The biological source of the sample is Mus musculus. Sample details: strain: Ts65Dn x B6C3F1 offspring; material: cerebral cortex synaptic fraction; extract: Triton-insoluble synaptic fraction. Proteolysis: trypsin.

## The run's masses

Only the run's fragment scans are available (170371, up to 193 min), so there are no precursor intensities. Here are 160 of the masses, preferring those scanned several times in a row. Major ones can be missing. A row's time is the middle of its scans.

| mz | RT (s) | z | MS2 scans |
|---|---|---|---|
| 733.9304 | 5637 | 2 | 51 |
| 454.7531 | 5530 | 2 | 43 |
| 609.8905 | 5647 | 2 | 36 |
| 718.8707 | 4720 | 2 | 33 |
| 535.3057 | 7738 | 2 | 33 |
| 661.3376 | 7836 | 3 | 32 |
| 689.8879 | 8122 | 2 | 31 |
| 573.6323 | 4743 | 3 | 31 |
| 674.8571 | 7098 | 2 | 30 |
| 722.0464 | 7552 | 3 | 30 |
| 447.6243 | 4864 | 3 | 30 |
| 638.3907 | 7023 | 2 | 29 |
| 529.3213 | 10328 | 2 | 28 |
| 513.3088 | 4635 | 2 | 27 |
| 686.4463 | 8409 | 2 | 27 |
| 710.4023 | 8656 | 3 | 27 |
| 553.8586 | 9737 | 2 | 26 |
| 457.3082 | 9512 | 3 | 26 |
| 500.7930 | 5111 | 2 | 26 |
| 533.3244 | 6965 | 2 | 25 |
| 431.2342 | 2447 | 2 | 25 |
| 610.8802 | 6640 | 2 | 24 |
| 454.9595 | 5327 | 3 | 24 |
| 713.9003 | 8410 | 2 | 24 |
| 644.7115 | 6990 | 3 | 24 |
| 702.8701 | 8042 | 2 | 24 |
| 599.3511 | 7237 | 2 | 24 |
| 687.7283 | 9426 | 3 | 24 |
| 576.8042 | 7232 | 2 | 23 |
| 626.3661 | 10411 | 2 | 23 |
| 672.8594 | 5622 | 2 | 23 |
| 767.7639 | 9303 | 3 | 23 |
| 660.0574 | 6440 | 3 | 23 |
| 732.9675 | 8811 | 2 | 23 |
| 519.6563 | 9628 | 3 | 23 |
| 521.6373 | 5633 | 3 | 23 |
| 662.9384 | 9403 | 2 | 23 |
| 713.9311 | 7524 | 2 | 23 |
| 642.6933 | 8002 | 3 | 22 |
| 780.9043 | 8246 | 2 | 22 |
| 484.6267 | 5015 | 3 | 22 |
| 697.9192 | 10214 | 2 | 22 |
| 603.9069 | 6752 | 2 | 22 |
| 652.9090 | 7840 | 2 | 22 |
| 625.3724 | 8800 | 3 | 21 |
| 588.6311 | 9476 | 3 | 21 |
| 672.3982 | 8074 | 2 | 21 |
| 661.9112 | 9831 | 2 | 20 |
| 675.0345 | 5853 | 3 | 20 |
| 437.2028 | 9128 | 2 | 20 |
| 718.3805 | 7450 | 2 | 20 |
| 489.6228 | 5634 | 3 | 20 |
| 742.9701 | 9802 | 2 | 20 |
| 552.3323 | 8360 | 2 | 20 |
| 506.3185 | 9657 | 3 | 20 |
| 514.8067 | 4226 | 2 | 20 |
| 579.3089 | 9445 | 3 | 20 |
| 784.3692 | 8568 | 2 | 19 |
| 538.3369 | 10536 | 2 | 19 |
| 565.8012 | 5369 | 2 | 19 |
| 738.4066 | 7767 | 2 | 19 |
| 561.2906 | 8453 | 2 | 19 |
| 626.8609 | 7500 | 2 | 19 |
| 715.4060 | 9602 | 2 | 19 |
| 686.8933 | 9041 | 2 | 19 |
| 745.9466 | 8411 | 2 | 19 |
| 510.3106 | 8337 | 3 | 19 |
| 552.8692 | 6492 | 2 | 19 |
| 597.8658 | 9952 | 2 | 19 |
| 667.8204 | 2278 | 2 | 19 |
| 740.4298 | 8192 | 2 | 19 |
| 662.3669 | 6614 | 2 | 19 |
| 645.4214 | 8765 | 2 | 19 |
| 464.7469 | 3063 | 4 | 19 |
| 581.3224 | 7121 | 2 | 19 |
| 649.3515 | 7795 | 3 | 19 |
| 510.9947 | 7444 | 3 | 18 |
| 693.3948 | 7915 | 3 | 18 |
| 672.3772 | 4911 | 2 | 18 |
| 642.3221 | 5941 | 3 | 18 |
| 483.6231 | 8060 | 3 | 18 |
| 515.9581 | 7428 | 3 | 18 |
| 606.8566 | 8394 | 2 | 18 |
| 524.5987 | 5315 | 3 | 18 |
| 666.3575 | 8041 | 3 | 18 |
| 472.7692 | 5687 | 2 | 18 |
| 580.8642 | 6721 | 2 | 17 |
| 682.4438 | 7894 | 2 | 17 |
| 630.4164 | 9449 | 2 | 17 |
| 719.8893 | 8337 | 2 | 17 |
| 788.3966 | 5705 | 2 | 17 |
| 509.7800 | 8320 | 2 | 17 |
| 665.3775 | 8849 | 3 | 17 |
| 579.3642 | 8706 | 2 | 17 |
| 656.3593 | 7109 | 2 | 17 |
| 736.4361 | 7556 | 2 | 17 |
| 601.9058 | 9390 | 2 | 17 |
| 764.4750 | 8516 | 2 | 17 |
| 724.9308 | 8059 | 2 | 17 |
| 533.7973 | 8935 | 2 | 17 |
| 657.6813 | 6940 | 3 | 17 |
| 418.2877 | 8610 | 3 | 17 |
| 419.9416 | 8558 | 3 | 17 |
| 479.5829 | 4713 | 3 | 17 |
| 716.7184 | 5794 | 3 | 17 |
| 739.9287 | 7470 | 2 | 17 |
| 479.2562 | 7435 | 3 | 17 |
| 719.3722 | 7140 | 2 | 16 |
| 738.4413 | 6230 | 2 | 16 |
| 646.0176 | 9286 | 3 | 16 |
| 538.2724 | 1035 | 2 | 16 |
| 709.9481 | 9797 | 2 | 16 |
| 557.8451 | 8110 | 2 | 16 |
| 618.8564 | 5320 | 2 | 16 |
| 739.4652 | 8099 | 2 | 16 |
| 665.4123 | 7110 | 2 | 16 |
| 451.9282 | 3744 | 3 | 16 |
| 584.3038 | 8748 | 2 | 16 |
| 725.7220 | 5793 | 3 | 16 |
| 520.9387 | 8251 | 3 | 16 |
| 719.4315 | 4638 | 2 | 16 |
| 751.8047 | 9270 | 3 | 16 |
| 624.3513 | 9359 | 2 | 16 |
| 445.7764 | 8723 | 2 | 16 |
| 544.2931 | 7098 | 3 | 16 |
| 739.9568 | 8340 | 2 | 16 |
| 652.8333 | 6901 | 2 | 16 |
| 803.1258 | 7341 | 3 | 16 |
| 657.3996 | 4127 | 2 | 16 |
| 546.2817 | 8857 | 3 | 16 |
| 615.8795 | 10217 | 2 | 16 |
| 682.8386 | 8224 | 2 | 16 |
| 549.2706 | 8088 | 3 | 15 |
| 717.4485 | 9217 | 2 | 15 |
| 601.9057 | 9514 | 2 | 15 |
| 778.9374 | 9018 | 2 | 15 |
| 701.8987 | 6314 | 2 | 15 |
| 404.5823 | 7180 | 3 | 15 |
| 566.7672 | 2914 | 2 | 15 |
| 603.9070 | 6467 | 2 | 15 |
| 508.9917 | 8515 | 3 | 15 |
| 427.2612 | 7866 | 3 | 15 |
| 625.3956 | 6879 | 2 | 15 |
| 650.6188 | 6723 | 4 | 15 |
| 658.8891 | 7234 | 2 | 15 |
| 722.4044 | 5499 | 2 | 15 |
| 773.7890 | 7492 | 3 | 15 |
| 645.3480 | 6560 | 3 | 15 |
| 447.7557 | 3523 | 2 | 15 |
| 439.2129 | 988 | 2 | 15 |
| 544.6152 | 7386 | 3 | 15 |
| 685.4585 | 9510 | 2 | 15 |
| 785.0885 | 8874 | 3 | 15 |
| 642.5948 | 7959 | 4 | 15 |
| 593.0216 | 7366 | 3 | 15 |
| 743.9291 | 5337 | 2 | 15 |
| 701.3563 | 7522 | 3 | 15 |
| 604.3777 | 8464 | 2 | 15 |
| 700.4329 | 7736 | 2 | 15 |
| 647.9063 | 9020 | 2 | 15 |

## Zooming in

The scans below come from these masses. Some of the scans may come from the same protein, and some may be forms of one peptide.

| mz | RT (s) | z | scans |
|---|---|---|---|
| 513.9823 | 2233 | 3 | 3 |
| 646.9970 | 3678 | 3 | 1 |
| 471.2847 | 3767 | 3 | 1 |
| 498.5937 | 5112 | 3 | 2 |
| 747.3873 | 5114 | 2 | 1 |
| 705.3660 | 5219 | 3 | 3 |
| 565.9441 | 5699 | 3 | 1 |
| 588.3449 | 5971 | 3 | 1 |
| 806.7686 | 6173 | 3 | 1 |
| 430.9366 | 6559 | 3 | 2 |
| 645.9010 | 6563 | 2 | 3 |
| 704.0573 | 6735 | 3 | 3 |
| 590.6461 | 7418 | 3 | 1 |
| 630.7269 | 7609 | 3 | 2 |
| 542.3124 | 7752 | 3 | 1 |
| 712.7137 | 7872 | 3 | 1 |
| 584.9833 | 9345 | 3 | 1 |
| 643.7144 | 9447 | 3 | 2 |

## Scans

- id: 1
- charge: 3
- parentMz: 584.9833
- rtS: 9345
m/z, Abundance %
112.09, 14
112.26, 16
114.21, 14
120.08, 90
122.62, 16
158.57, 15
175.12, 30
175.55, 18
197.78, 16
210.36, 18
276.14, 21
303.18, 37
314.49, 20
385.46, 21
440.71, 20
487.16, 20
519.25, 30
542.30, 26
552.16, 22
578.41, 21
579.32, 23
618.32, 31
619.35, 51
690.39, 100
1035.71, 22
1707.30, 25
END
Ion assignments: 112.09: imm. R-NH3, 120.08: imm. F, 175.12: y1, 276.14: int(FQ), 303.18: y2, 519.25: y4, 618.32: y5, 619.35: b2, 690.39: b3
Likeliest peptide: (tmtpro)-WQAFQAVVSEQR
Est. probability: 0.99

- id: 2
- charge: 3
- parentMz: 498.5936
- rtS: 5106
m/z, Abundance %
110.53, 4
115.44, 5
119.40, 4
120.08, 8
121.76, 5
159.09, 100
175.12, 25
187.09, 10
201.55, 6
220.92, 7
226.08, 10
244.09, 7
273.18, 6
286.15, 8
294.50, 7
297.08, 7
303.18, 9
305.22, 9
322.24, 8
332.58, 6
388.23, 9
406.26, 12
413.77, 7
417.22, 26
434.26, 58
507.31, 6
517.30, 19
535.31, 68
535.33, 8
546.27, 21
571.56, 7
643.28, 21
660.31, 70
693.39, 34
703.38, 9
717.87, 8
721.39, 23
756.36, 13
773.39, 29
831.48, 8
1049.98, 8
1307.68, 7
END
Ion assignments: 159.09: imm. W, 175.12: y1, 226.08: int(NE-H2O), 244.09: int(NE), 286.15: y2-NH3, 303.18: y2, 305.22: whole tag, 406.26: a1, 417.22: y3, 434.26: b1, 507.31: a2, 517.30: b2-H2O, 535.31: b2, 546.27: y4, 643.28: y5-NH3, 660.31: y5, 693.39: a3, 703.38: b3-H2O, 721.39: b3, 756.36: y6-NH3, 773.39: y6
Likeliest peptide: (tmtpro)-ETWLNENQR
Est. probability: 0.99

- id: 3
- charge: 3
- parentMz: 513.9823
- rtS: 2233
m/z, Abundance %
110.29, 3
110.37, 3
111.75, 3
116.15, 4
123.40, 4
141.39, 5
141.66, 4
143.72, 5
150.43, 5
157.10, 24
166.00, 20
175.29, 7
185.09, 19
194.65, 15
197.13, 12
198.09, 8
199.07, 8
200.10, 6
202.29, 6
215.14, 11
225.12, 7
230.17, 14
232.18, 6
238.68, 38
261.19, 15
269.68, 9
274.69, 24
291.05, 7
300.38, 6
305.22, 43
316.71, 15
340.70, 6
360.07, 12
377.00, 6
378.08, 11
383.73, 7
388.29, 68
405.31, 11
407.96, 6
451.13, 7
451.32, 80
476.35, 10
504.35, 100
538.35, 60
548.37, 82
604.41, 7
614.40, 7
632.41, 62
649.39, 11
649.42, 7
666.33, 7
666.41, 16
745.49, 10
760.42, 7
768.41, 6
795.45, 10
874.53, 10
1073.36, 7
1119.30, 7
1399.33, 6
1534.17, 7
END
Ion assignments: 200.10: int(AQ), 269.68: y2²⁺, 305.22: whole tag, 316.71: b3²⁺, 405.31: a1, 451.32: y1, 476.35: a2, 504.35: b2, 538.35: y2, 604.41: a3, 614.40: b3-H2O, 632.41: b3, 649.39: y3-NH3, 666.41: y3, 745.49: b4, 795.45: y4, 874.53: b5
Likeliest peptide: K(tmtpro)AQLEQSK(tmtpro)
Est. probability: 0.85

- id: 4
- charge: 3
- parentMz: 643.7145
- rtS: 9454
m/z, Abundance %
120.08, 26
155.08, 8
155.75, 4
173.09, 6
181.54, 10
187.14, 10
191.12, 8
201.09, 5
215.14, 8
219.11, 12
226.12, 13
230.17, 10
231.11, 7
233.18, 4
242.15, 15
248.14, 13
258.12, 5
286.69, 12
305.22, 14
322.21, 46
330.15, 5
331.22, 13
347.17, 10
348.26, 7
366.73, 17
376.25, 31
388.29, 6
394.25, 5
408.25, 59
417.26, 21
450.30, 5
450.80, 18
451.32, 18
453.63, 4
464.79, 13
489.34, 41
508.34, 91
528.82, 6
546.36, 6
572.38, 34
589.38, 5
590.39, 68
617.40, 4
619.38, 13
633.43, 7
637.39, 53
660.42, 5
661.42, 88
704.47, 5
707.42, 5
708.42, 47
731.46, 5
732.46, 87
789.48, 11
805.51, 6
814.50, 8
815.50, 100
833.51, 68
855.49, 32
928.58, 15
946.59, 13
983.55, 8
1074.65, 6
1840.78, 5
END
Ion assignments: 120.08: imm. F, 155.08: int(TA-H2O), 173.09: int(TA), 187.14: int(IT-CO), 191.12: int(FA-CO), 201.09: int(AE), 215.14: int(IT), 219.11: int(FA), 242.15: int(LQ), 305.22: whole tag, 347.17: int(QFA), 348.26: a1, 376.25: b1, 451.32: y1, 489.34: b2, 508.34: y2, 572.38: b3-H2O, 590.39: b3, 619.38: y3-H2O, 633.43: a4, 637.39: y3, 661.42: b4, 704.47: a5, 708.42: y4, 732.46: b5, 805.51: a6, 815.50: b6-H2O, 833.51: b6, 855.49: y5, 928.58: b7-H2O, 946.59: b7, 983.55: y6, 1074.65: b8
Likeliest peptide: (tmtpro)-AITAATLQFAEGK(tmtpro)
Est. probability: 0.99

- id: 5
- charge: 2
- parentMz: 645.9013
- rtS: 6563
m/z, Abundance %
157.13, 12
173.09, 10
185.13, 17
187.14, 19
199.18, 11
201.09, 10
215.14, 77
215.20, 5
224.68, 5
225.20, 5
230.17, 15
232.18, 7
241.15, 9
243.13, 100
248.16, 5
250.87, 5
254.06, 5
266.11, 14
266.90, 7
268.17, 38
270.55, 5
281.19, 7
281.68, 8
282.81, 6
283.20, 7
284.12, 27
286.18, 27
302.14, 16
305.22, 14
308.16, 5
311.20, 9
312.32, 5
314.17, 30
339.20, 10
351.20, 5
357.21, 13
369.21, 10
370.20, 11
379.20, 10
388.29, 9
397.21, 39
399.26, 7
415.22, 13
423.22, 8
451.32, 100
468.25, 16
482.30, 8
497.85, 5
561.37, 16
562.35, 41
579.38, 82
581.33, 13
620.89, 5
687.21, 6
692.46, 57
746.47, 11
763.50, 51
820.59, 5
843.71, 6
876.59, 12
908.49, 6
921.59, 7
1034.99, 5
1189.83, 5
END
Ion assignments: 157.13: int(LA-CO), 173.09: int(AT), 185.13: int(LA), 201.09: int(EA), 215.14: a2, 243.13: b2, 284.12: int(EAT-H2O), 286.18: a3, 302.14: int(EAT), 305.22: whole tag, 314.17: b3, 357.21: int(ATLA), 397.21: b4-H2O, 399.26: int(TLAL), 415.22: b4, 451.32: y1, 561.37: y2-H2O, 562.35: y2-NH3, 579.38: y2, 581.33: b6-H2O, 692.46: y3, 746.47: y4-NH3, 763.50: y4, 876.59: y5
Likeliest peptide: LEATLALQK(tmtpro)
Est. probability: 0.99

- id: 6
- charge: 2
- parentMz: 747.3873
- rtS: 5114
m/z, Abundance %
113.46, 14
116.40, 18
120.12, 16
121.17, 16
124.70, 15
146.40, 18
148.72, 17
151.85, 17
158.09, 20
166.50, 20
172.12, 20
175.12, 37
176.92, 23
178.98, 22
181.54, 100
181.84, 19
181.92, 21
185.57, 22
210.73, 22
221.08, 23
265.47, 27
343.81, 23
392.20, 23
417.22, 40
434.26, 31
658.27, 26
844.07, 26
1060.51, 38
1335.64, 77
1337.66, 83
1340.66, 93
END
The same neutral mass as scan 2, in a different charge state and at about the same time. Recurring here: that scan's b1, y1 and y3.
Ion assignments: 158.09: y1-NH3, 175.12: y1, 417.22: y3, 434.26: b1, 1060.51: y8
Likeliest peptide: (tmtpro)-ETWLNENQR
Est. probability: 0.90

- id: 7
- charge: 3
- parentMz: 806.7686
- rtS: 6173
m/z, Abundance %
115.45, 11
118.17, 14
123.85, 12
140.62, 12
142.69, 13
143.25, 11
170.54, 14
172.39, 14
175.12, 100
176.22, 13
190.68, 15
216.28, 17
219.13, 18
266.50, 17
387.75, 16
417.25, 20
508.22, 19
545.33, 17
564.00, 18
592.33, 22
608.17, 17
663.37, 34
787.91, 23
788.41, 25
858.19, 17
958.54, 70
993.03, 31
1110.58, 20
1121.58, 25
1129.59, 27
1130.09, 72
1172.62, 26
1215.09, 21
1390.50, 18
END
Ion assignments: 175.12: y1, 417.25: y3, 592.33: b3, 663.37: b4, 787.91: b12²⁺, 788.41: b12²⁺ M+1, 958.54: y8, 993.03: y18²⁺, 1172.62: y10
Likeliest peptide: (tmtpro)-ETGAIGQERVDNVNTIIER
Est. probability: 0.90

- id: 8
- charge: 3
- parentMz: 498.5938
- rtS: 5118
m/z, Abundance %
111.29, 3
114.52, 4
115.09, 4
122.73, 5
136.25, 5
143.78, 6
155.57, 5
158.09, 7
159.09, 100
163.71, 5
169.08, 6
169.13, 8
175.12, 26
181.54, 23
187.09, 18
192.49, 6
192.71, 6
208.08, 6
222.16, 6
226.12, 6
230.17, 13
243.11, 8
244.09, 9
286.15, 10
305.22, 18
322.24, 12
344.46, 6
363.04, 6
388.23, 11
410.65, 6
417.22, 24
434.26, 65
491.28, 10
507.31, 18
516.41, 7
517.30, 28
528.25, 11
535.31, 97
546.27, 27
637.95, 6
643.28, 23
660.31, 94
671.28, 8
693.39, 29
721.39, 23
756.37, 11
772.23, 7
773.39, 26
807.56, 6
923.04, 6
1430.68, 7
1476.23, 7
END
Same neutral mass as scan 6, in a different charge state and at about the same time. Shared peaks include that scan's b1, y1 and y3.
Ion assignments: 158.09: y1-NH3, 159.09: imm. W, 175.12: y1, 243.11: int(NQ), 244.09: int(NE), 286.15: y2-NH3, 305.22: whole tag, 417.22: y3, 434.26: b1, 507.31: a2, 517.30: b2-H2O, 528.25: y4-H2O, 535.31: b2, 546.27: y4, 643.28: y5-NH3, 660.31: y5, 693.39: a3, 721.39: b3, 756.37: y6-NH3, 773.39: y6
Likeliest peptide: (tmtpro)-ETWLNENQR
Est. probability: 0.99

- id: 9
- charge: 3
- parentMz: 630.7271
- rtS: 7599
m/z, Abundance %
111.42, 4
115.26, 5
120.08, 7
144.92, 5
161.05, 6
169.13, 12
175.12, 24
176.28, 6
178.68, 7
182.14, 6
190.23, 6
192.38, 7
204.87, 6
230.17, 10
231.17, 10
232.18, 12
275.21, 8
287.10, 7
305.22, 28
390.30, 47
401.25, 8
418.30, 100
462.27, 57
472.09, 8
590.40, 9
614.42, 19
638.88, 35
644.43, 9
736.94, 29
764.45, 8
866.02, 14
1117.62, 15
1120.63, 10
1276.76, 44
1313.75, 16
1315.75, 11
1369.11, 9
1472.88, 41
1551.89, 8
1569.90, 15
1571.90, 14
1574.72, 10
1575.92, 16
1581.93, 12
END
Ion assignments: 175.12: y1, 305.22: whole tag, 390.30: a1, 418.30: b1, 462.27: y4, 614.42: b3, 638.88: y9²⁺, 736.94: y11²⁺, 1276.76: y9, 1472.88: y11
Likeliest peptide: (tmtpro)-LPVPAVK(tmtpro)DTVSR
Est. probability: 0.90

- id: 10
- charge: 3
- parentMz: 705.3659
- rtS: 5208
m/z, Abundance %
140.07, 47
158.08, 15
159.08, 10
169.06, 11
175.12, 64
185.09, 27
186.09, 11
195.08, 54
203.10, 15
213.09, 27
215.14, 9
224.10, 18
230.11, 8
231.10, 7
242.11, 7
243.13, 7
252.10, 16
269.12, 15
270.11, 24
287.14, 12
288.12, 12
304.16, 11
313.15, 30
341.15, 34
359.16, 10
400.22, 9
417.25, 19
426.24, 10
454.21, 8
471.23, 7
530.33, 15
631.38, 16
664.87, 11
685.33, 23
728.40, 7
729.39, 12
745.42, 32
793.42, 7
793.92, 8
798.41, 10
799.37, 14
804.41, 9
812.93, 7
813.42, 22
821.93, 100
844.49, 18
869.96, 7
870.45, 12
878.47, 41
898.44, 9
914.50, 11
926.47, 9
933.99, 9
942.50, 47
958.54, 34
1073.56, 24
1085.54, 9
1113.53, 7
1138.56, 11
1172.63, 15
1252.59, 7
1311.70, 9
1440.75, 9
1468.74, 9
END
Against scan 7, this peptide measures about 304.21 Da lighter. Shared peaks include scan 7's y1, y3, y8 and y10. Moved by the same mass: scan 7's b3 to 288.12, b4 to 359.16.
Ion assignments: 159.08: int(TG), 175.12: y1, 186.09: int(GQ), 203.10: a2, 213.09: b2-H2O, 215.14: int(TI), 230.11: int(TGA), 231.10: b2, 243.13: int(IE), 270.11: b3-H2O, 287.14: y2-NH3, 288.12: b3, 304.16: y2, 341.15: b4-H2O, 359.16: b4, 400.22: y3-NH3, 417.25: y3, 471.23: int(GQER), 530.33: y4, 631.38: y5, 664.87: y11²⁺, 728.40: y6-NH3, 729.39: y12²⁺, 745.42: y6, 793.42: y13²⁺, 793.92: y13²⁺ M+1, 812.93: y14-H2O²⁺, 813.42: y14-NH3²⁺, 821.93: y14²⁺, 844.49: y7, 869.96: y15-NH3²⁺, 870.45: y15-NH3²⁺ M+1, 878.47: y15²⁺, 933.99: y17-NH3²⁺, 942.50: y17²⁺, 958.54: y8, 1073.56: y9, 1138.56: b11-H2O, 1172.63: y10, 1252.59: b12-H2O, 1311.70: y11-NH3, 1440.75: y12-NH3
Likeliest peptide: ETGAIGQERVDNVNTIIER
Est. probability: 0.99

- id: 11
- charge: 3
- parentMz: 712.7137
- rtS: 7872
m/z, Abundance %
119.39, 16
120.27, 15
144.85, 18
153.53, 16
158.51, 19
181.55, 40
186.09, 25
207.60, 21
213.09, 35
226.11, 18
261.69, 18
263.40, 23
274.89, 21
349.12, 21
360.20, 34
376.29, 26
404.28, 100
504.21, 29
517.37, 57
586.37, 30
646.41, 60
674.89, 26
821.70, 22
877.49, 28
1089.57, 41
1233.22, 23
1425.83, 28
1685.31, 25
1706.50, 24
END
Ion assignments: 186.09: int(GQ), 213.09: int(DP), 360.20: y3, 376.29: a1, 404.28: b1, 504.21: int(PDYQ), 517.37: b2, 586.37: y5, 646.41: b3, 877.49: y7, 1089.57: y9
Likeliest peptide: (tmtpro)-VIEGQTDPDYQLLGQR
Est. probability: 0.90

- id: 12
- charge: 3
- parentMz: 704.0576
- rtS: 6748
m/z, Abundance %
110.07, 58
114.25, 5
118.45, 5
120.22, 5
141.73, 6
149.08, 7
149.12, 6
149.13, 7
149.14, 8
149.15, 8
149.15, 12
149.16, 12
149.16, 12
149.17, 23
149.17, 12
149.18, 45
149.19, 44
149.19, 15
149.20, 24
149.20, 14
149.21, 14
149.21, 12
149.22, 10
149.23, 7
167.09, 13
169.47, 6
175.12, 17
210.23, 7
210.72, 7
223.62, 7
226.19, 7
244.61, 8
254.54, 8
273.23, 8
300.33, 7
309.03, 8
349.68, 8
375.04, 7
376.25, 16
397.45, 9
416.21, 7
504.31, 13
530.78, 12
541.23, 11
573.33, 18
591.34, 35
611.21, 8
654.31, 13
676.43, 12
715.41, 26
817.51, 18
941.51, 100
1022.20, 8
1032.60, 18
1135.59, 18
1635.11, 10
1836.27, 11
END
Ion assignments: 110.07: imm. H, 175.12: y1, 376.25: b1, 504.31: b2, 530.78: y9-H2O²⁺, 541.23: int(PEGEQ), 573.33: b3-H2O, 591.34: b3, 654.31: int(PEGEQI), 715.41: y6, 817.51: b5, 941.51: y8, 1032.60: b8, 1135.59: y10
Likeliest peptide: (tmtpro)-AQSLLSAGHPEGEQIIR
Est. probability: 0.99

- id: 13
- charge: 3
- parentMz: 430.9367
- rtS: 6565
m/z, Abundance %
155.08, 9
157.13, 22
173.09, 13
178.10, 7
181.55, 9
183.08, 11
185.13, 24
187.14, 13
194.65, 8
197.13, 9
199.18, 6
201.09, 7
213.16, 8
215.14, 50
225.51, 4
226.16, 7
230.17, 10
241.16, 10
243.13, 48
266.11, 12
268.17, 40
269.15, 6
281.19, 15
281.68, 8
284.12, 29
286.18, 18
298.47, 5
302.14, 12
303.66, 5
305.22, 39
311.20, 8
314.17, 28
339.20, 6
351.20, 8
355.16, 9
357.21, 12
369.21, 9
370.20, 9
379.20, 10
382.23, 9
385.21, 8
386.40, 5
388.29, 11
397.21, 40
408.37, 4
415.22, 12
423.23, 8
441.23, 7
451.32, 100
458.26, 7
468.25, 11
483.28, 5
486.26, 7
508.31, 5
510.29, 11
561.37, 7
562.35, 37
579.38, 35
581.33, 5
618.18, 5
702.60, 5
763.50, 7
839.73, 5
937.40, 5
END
The same neutral mass as scan 5, at another charge and at about the same time. The peaks in common include scan 5's b2, b3, b4, y1, y2 and y4.
Ion assignments: 155.08: int(AT-H2O), 157.13: int(LA-CO), 173.09: int(AT), 183.08: int(EA-H2O), 185.13: int(LA), 201.09: int(EA), 215.14: a2, 226.16: y1²⁺, 243.13: b2, 281.68: y2-NH3²⁺, 284.12: int(EAT-H2O), 286.18: a3, 302.14: int(EAT), 305.22: whole tag, 314.17: b3, 357.21: int(ATLA), 397.21: b4-H2O, 415.22: b4, 451.32: y1, 510.29: b5-H2O, 561.37: y2-H2O, 562.35: y2-NH3, 579.38: y2, 581.33: b6-H2O, 763.50: y4
Likeliest peptide: LEATLALQK(tmtpro)
Est. probability: 0.99

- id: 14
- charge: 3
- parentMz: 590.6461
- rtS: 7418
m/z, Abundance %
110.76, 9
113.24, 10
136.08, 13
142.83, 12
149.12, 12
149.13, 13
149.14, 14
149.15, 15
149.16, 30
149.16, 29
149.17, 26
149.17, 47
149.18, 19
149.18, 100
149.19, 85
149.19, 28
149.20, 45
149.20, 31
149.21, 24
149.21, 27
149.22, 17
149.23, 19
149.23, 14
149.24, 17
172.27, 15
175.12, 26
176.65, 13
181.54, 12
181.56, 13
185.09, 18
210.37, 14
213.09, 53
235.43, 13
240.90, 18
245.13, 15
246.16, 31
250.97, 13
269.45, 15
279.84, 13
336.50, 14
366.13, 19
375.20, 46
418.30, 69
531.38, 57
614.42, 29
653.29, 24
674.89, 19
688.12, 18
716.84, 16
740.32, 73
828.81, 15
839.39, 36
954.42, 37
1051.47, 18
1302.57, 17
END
Ion assignments: 136.08: imm. Y, 175.12: y1, 246.16: y2, 366.13: int(SYD), 375.20: y3, 418.30: b1, 531.38: b2, 614.42: b3-H2O, 653.29: y5, 740.32: y6, 839.39: y7, 954.42: y8, 1051.47: y9
Likeliest peptide: (tmtpro)-LLTSPDVSYDEAR
Est. probability: 0.99

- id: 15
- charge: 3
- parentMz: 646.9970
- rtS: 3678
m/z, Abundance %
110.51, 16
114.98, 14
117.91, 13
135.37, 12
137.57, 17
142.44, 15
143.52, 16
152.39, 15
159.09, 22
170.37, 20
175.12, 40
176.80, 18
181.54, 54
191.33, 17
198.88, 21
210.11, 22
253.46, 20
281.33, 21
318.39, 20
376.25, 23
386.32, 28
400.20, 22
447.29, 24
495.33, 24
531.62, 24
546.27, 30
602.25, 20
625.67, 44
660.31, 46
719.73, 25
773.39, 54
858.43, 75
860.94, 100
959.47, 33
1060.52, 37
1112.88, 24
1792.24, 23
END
Relative to scan 8, this peptide measures about 445.21 Da heavier. The peaks in common include scan 8's y1, y4, y5 and y6.
Ion assignments: 159.09: imm. W, 175.12: y1, 376.25: b1, 400.20: y3-NH3, 447.29: b2, 546.27: y4, 625.67: parent-CH4SO³⁺, 660.31: y5, 773.39: y6, 959.47: y7, 1060.52: y8
Likeliest peptide: (tmtpro)-AAM(ox)RETWLNENQR
Est. probability: 0.99

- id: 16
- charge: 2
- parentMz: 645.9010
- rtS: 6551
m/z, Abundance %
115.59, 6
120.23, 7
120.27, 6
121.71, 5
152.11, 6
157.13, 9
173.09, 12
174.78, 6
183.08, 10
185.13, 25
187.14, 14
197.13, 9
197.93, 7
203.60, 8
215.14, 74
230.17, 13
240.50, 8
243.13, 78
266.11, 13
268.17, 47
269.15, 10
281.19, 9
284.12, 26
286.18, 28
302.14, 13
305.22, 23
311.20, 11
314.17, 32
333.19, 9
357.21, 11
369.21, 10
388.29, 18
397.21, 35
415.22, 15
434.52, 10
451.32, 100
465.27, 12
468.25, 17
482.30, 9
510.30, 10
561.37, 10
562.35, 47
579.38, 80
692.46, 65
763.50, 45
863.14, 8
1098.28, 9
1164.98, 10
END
The same precursor as scan 5 and at about the same time. The peaks in common include that scan's b2, b3, b4, y1, y2, y3 and y4.
Ion assignments: 157.13: int(LA-CO), 173.09: int(AT), 185.13: int(LA), 215.14: a2, 243.13: b2, 284.12: int(EAT-H2O), 286.18: a3, 302.14: int(EAT), 305.22: whole tag, 314.17: b3, 357.21: int(ATLA), 397.21: b4-H2O, 415.22: b4, 451.32: y1, 510.30: b5-H2O, 561.37: y2-H2O, 562.35: y2-NH3, 579.38: y2, 692.46: y3, 763.50: y4
Likeliest peptide: LEATLALQK(tmtpro)
Est. probability: 0.99

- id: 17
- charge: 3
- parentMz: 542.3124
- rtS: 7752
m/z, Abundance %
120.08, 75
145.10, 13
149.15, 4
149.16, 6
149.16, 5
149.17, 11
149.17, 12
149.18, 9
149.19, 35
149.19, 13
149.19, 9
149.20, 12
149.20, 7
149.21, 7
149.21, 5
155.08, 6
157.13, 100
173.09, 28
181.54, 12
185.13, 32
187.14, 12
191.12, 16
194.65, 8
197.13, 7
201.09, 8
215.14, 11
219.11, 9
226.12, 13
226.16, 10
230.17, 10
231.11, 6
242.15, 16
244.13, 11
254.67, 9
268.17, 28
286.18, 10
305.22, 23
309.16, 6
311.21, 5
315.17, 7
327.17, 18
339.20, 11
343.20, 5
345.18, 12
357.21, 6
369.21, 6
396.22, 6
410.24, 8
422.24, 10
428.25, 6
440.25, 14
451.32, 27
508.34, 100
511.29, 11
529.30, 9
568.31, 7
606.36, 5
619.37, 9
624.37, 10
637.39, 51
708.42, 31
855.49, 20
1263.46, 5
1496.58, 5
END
Compared with scan 4, this peptide measures about 304.21 Da lighter. The peaks in common include scan 4's y1, y2, y3, y4 and y5. Moved by the same mass: that scan's b2 to 185.13, b3 to 286.18, b4 to 357.21, b5 to 428.25, b6 to 529.30.
Ion assignments: 120.08: imm. F, 145.10: int(TA-CO), 155.08: int(TA-H2O), 157.13: a2, 173.09: int(TA), 185.13: b2, 187.14: int(IT-CO), 191.12: int(FA-CO), 197.13: int(IT-H2O), 201.09: int(AE), 215.14: int(IT), 219.11: int(FA), 226.12: int(TAA-H2O), 226.16: y1²⁺, 242.15: int(LQ), 244.13: int(TAA), 254.67: y2²⁺, 268.17: b3-H2O, 286.18: b3, 305.22: whole tag, 339.20: b4-H2O, 343.20: int(TLQ), 345.18: int(TAAT), 357.21: b4, 410.24: b5-H2O, 428.25: b5, 451.32: y1, 508.34: y2, 511.29: b6-H2O, 529.30: b6, 619.37: y3-H2O, 624.37: b7-H2O, 637.39: y3, 708.42: y4, 855.49: y5
Likeliest peptide: AITAATLQFAEGK(tmtpro)
Est. probability: 0.99

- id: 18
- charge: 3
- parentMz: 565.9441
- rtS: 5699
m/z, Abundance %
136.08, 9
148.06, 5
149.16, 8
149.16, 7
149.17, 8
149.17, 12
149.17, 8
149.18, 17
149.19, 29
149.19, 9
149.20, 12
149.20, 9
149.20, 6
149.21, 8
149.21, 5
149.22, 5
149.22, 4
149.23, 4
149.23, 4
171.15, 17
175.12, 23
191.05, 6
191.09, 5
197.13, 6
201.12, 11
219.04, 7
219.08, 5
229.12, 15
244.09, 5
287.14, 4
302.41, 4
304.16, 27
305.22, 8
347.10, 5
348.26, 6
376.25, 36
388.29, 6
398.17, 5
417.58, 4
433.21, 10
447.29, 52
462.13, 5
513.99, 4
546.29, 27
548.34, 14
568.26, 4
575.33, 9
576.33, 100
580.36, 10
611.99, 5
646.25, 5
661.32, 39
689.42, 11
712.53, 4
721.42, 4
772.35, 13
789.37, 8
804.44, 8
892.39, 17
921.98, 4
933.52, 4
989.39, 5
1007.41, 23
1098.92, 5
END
Ion assignments: 175.12: y1, 191.05: int(DC-CO), 201.12: int(ID-CO), 219.04: int(DC), 229.12: int(ID), 244.09: int(QD), 287.14: y2-NH3, 304.16: y2, 305.22: whole tag, 347.10: int(DCQ), 348.26: a1, 376.25: b1, 433.21: y3, 447.29: b2, 462.13: int(DCQD), 546.29: y4, 548.34: a3, 576.33: b3, 661.32: y5, 689.42: b4, 772.35: y6-NH3, 789.37: y6, 804.44: b5, 892.39: y7, 989.39: y8-H2O, 1007.41: y8
Likeliest peptide: (tmtpro)-AAEIDCQDIEER
Est. probability: 0.99

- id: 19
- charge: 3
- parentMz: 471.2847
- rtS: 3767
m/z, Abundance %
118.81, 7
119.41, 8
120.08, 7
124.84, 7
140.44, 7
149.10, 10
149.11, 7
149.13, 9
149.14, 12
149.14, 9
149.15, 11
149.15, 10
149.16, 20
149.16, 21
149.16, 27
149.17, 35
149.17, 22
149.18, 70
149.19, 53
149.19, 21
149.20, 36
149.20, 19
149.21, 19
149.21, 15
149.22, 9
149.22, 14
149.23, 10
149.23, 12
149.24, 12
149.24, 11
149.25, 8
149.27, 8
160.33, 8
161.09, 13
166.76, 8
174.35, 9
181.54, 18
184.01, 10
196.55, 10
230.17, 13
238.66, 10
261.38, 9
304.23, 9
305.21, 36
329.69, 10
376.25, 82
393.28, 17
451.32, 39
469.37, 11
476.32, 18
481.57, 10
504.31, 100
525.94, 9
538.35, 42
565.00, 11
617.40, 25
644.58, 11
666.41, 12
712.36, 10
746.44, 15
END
Against scan 3, the neutral mass is about 128.09 Da lighter. Shared peaks include that scan's y1, y2 and y3. Shifted by that mass: scan 3's b2 to 376.25 (b1 here), b3 to 504.31 (b2 here), b4 to 617.40 (b3 here), b5 to 746.44 (b4 here).
Ion assignments: 305.21: whole tag, 376.25: b1, 451.32: y1, 476.32: a2, 504.31: b2, 538.35: y2, 617.40: b3, 666.41: y3, 746.44: b4
Likeliest peptide: (tmtpro)-AQLEQSK(tmtpro)
Est. probability: 0.98

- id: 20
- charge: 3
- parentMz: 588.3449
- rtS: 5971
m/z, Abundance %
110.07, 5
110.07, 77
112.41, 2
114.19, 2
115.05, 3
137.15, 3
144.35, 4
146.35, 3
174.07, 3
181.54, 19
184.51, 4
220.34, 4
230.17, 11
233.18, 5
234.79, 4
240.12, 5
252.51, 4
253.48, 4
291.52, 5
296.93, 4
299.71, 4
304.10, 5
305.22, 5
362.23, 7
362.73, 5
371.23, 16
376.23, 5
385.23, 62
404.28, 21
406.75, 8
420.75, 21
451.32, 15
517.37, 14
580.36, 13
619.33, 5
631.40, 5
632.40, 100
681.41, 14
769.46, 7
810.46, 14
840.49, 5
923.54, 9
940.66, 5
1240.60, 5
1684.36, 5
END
Ion assignments: 110.07: imm. H, 305.22: whole tag, 376.23: b4-H2O²⁺, 385.23: b4²⁺, 404.28: b1, 420.75: b5²⁺, 451.32: y1, 517.37: b2, 580.36: y2, 632.40: b3, 681.41: y3, 769.46: b4, 810.46: y4, 840.49: b5, 923.54: y5
Likeliest peptide: (tmtpro)-VIDHAIETEK(tmtpro)
Est. probability: 0.99

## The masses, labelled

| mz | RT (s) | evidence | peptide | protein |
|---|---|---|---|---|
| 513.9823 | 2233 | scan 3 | K(tmtpro)AQLEQSK(tmtpro) | Sptb |
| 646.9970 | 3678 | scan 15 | (tmtpro)-AAM(ox)RETWLNENQR | Sptb |
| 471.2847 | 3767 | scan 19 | (tmtpro)-AQLEQSK(tmtpro) | Sptb |
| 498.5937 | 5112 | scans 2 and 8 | (tmtpro)-ETWLNENQR | Sptb |
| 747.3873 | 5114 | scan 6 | (tmtpro)-ETWLNENQR | Sptb |
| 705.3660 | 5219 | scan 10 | ETGAIGQERVDNVNTIIER | a variant or close relative of Sptb |
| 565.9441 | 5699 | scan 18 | (tmtpro)-AAEIDCQDIEER | Sptb |
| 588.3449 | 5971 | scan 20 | (tmtpro)-VIDHAIETEK(tmtpro) | Sptb |
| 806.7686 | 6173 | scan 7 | (tmtpro)-ETGAIGQERVDNVNTIIER | a variant or close relative of Sptb |
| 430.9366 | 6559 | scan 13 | LEATLALQK(tmtpro) | Sptb |
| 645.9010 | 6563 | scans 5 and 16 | LEATLALQK(tmtpro) | Sptb |
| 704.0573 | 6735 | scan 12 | (tmtpro)-AQSLLSAGHPEGEQIIR | Sptb |
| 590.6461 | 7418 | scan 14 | (tmtpro)-LLTSPDVSYDEAR | Sptb |
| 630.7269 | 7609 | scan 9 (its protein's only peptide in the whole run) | (tmtpro)-LPVPAVK(tmtpro)DTVSR | Cpt1a (rests on one peptide) |
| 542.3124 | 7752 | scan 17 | AITAATLQFAEGK(tmtpro) | Sptb |
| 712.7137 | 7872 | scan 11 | (tmtpro)-VIEGQTDPDYQLLGQR | Sptb |
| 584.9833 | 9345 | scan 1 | (tmtpro)-WQAFQAVVSEQR | Sptb |
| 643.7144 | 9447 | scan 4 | (tmtpro)-AITAATLQFAEGK(tmtpro) | Sptb |

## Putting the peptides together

- Scans 1, 2, 3, 4, 5, 6, 7, 8, 10, 11, 12, 13, 14, 15, 16, 17, 18, 19 and 20: 13 peptides of Spectrin beta chain, erythrocytic (Sptb, P15508) or of its close relatives.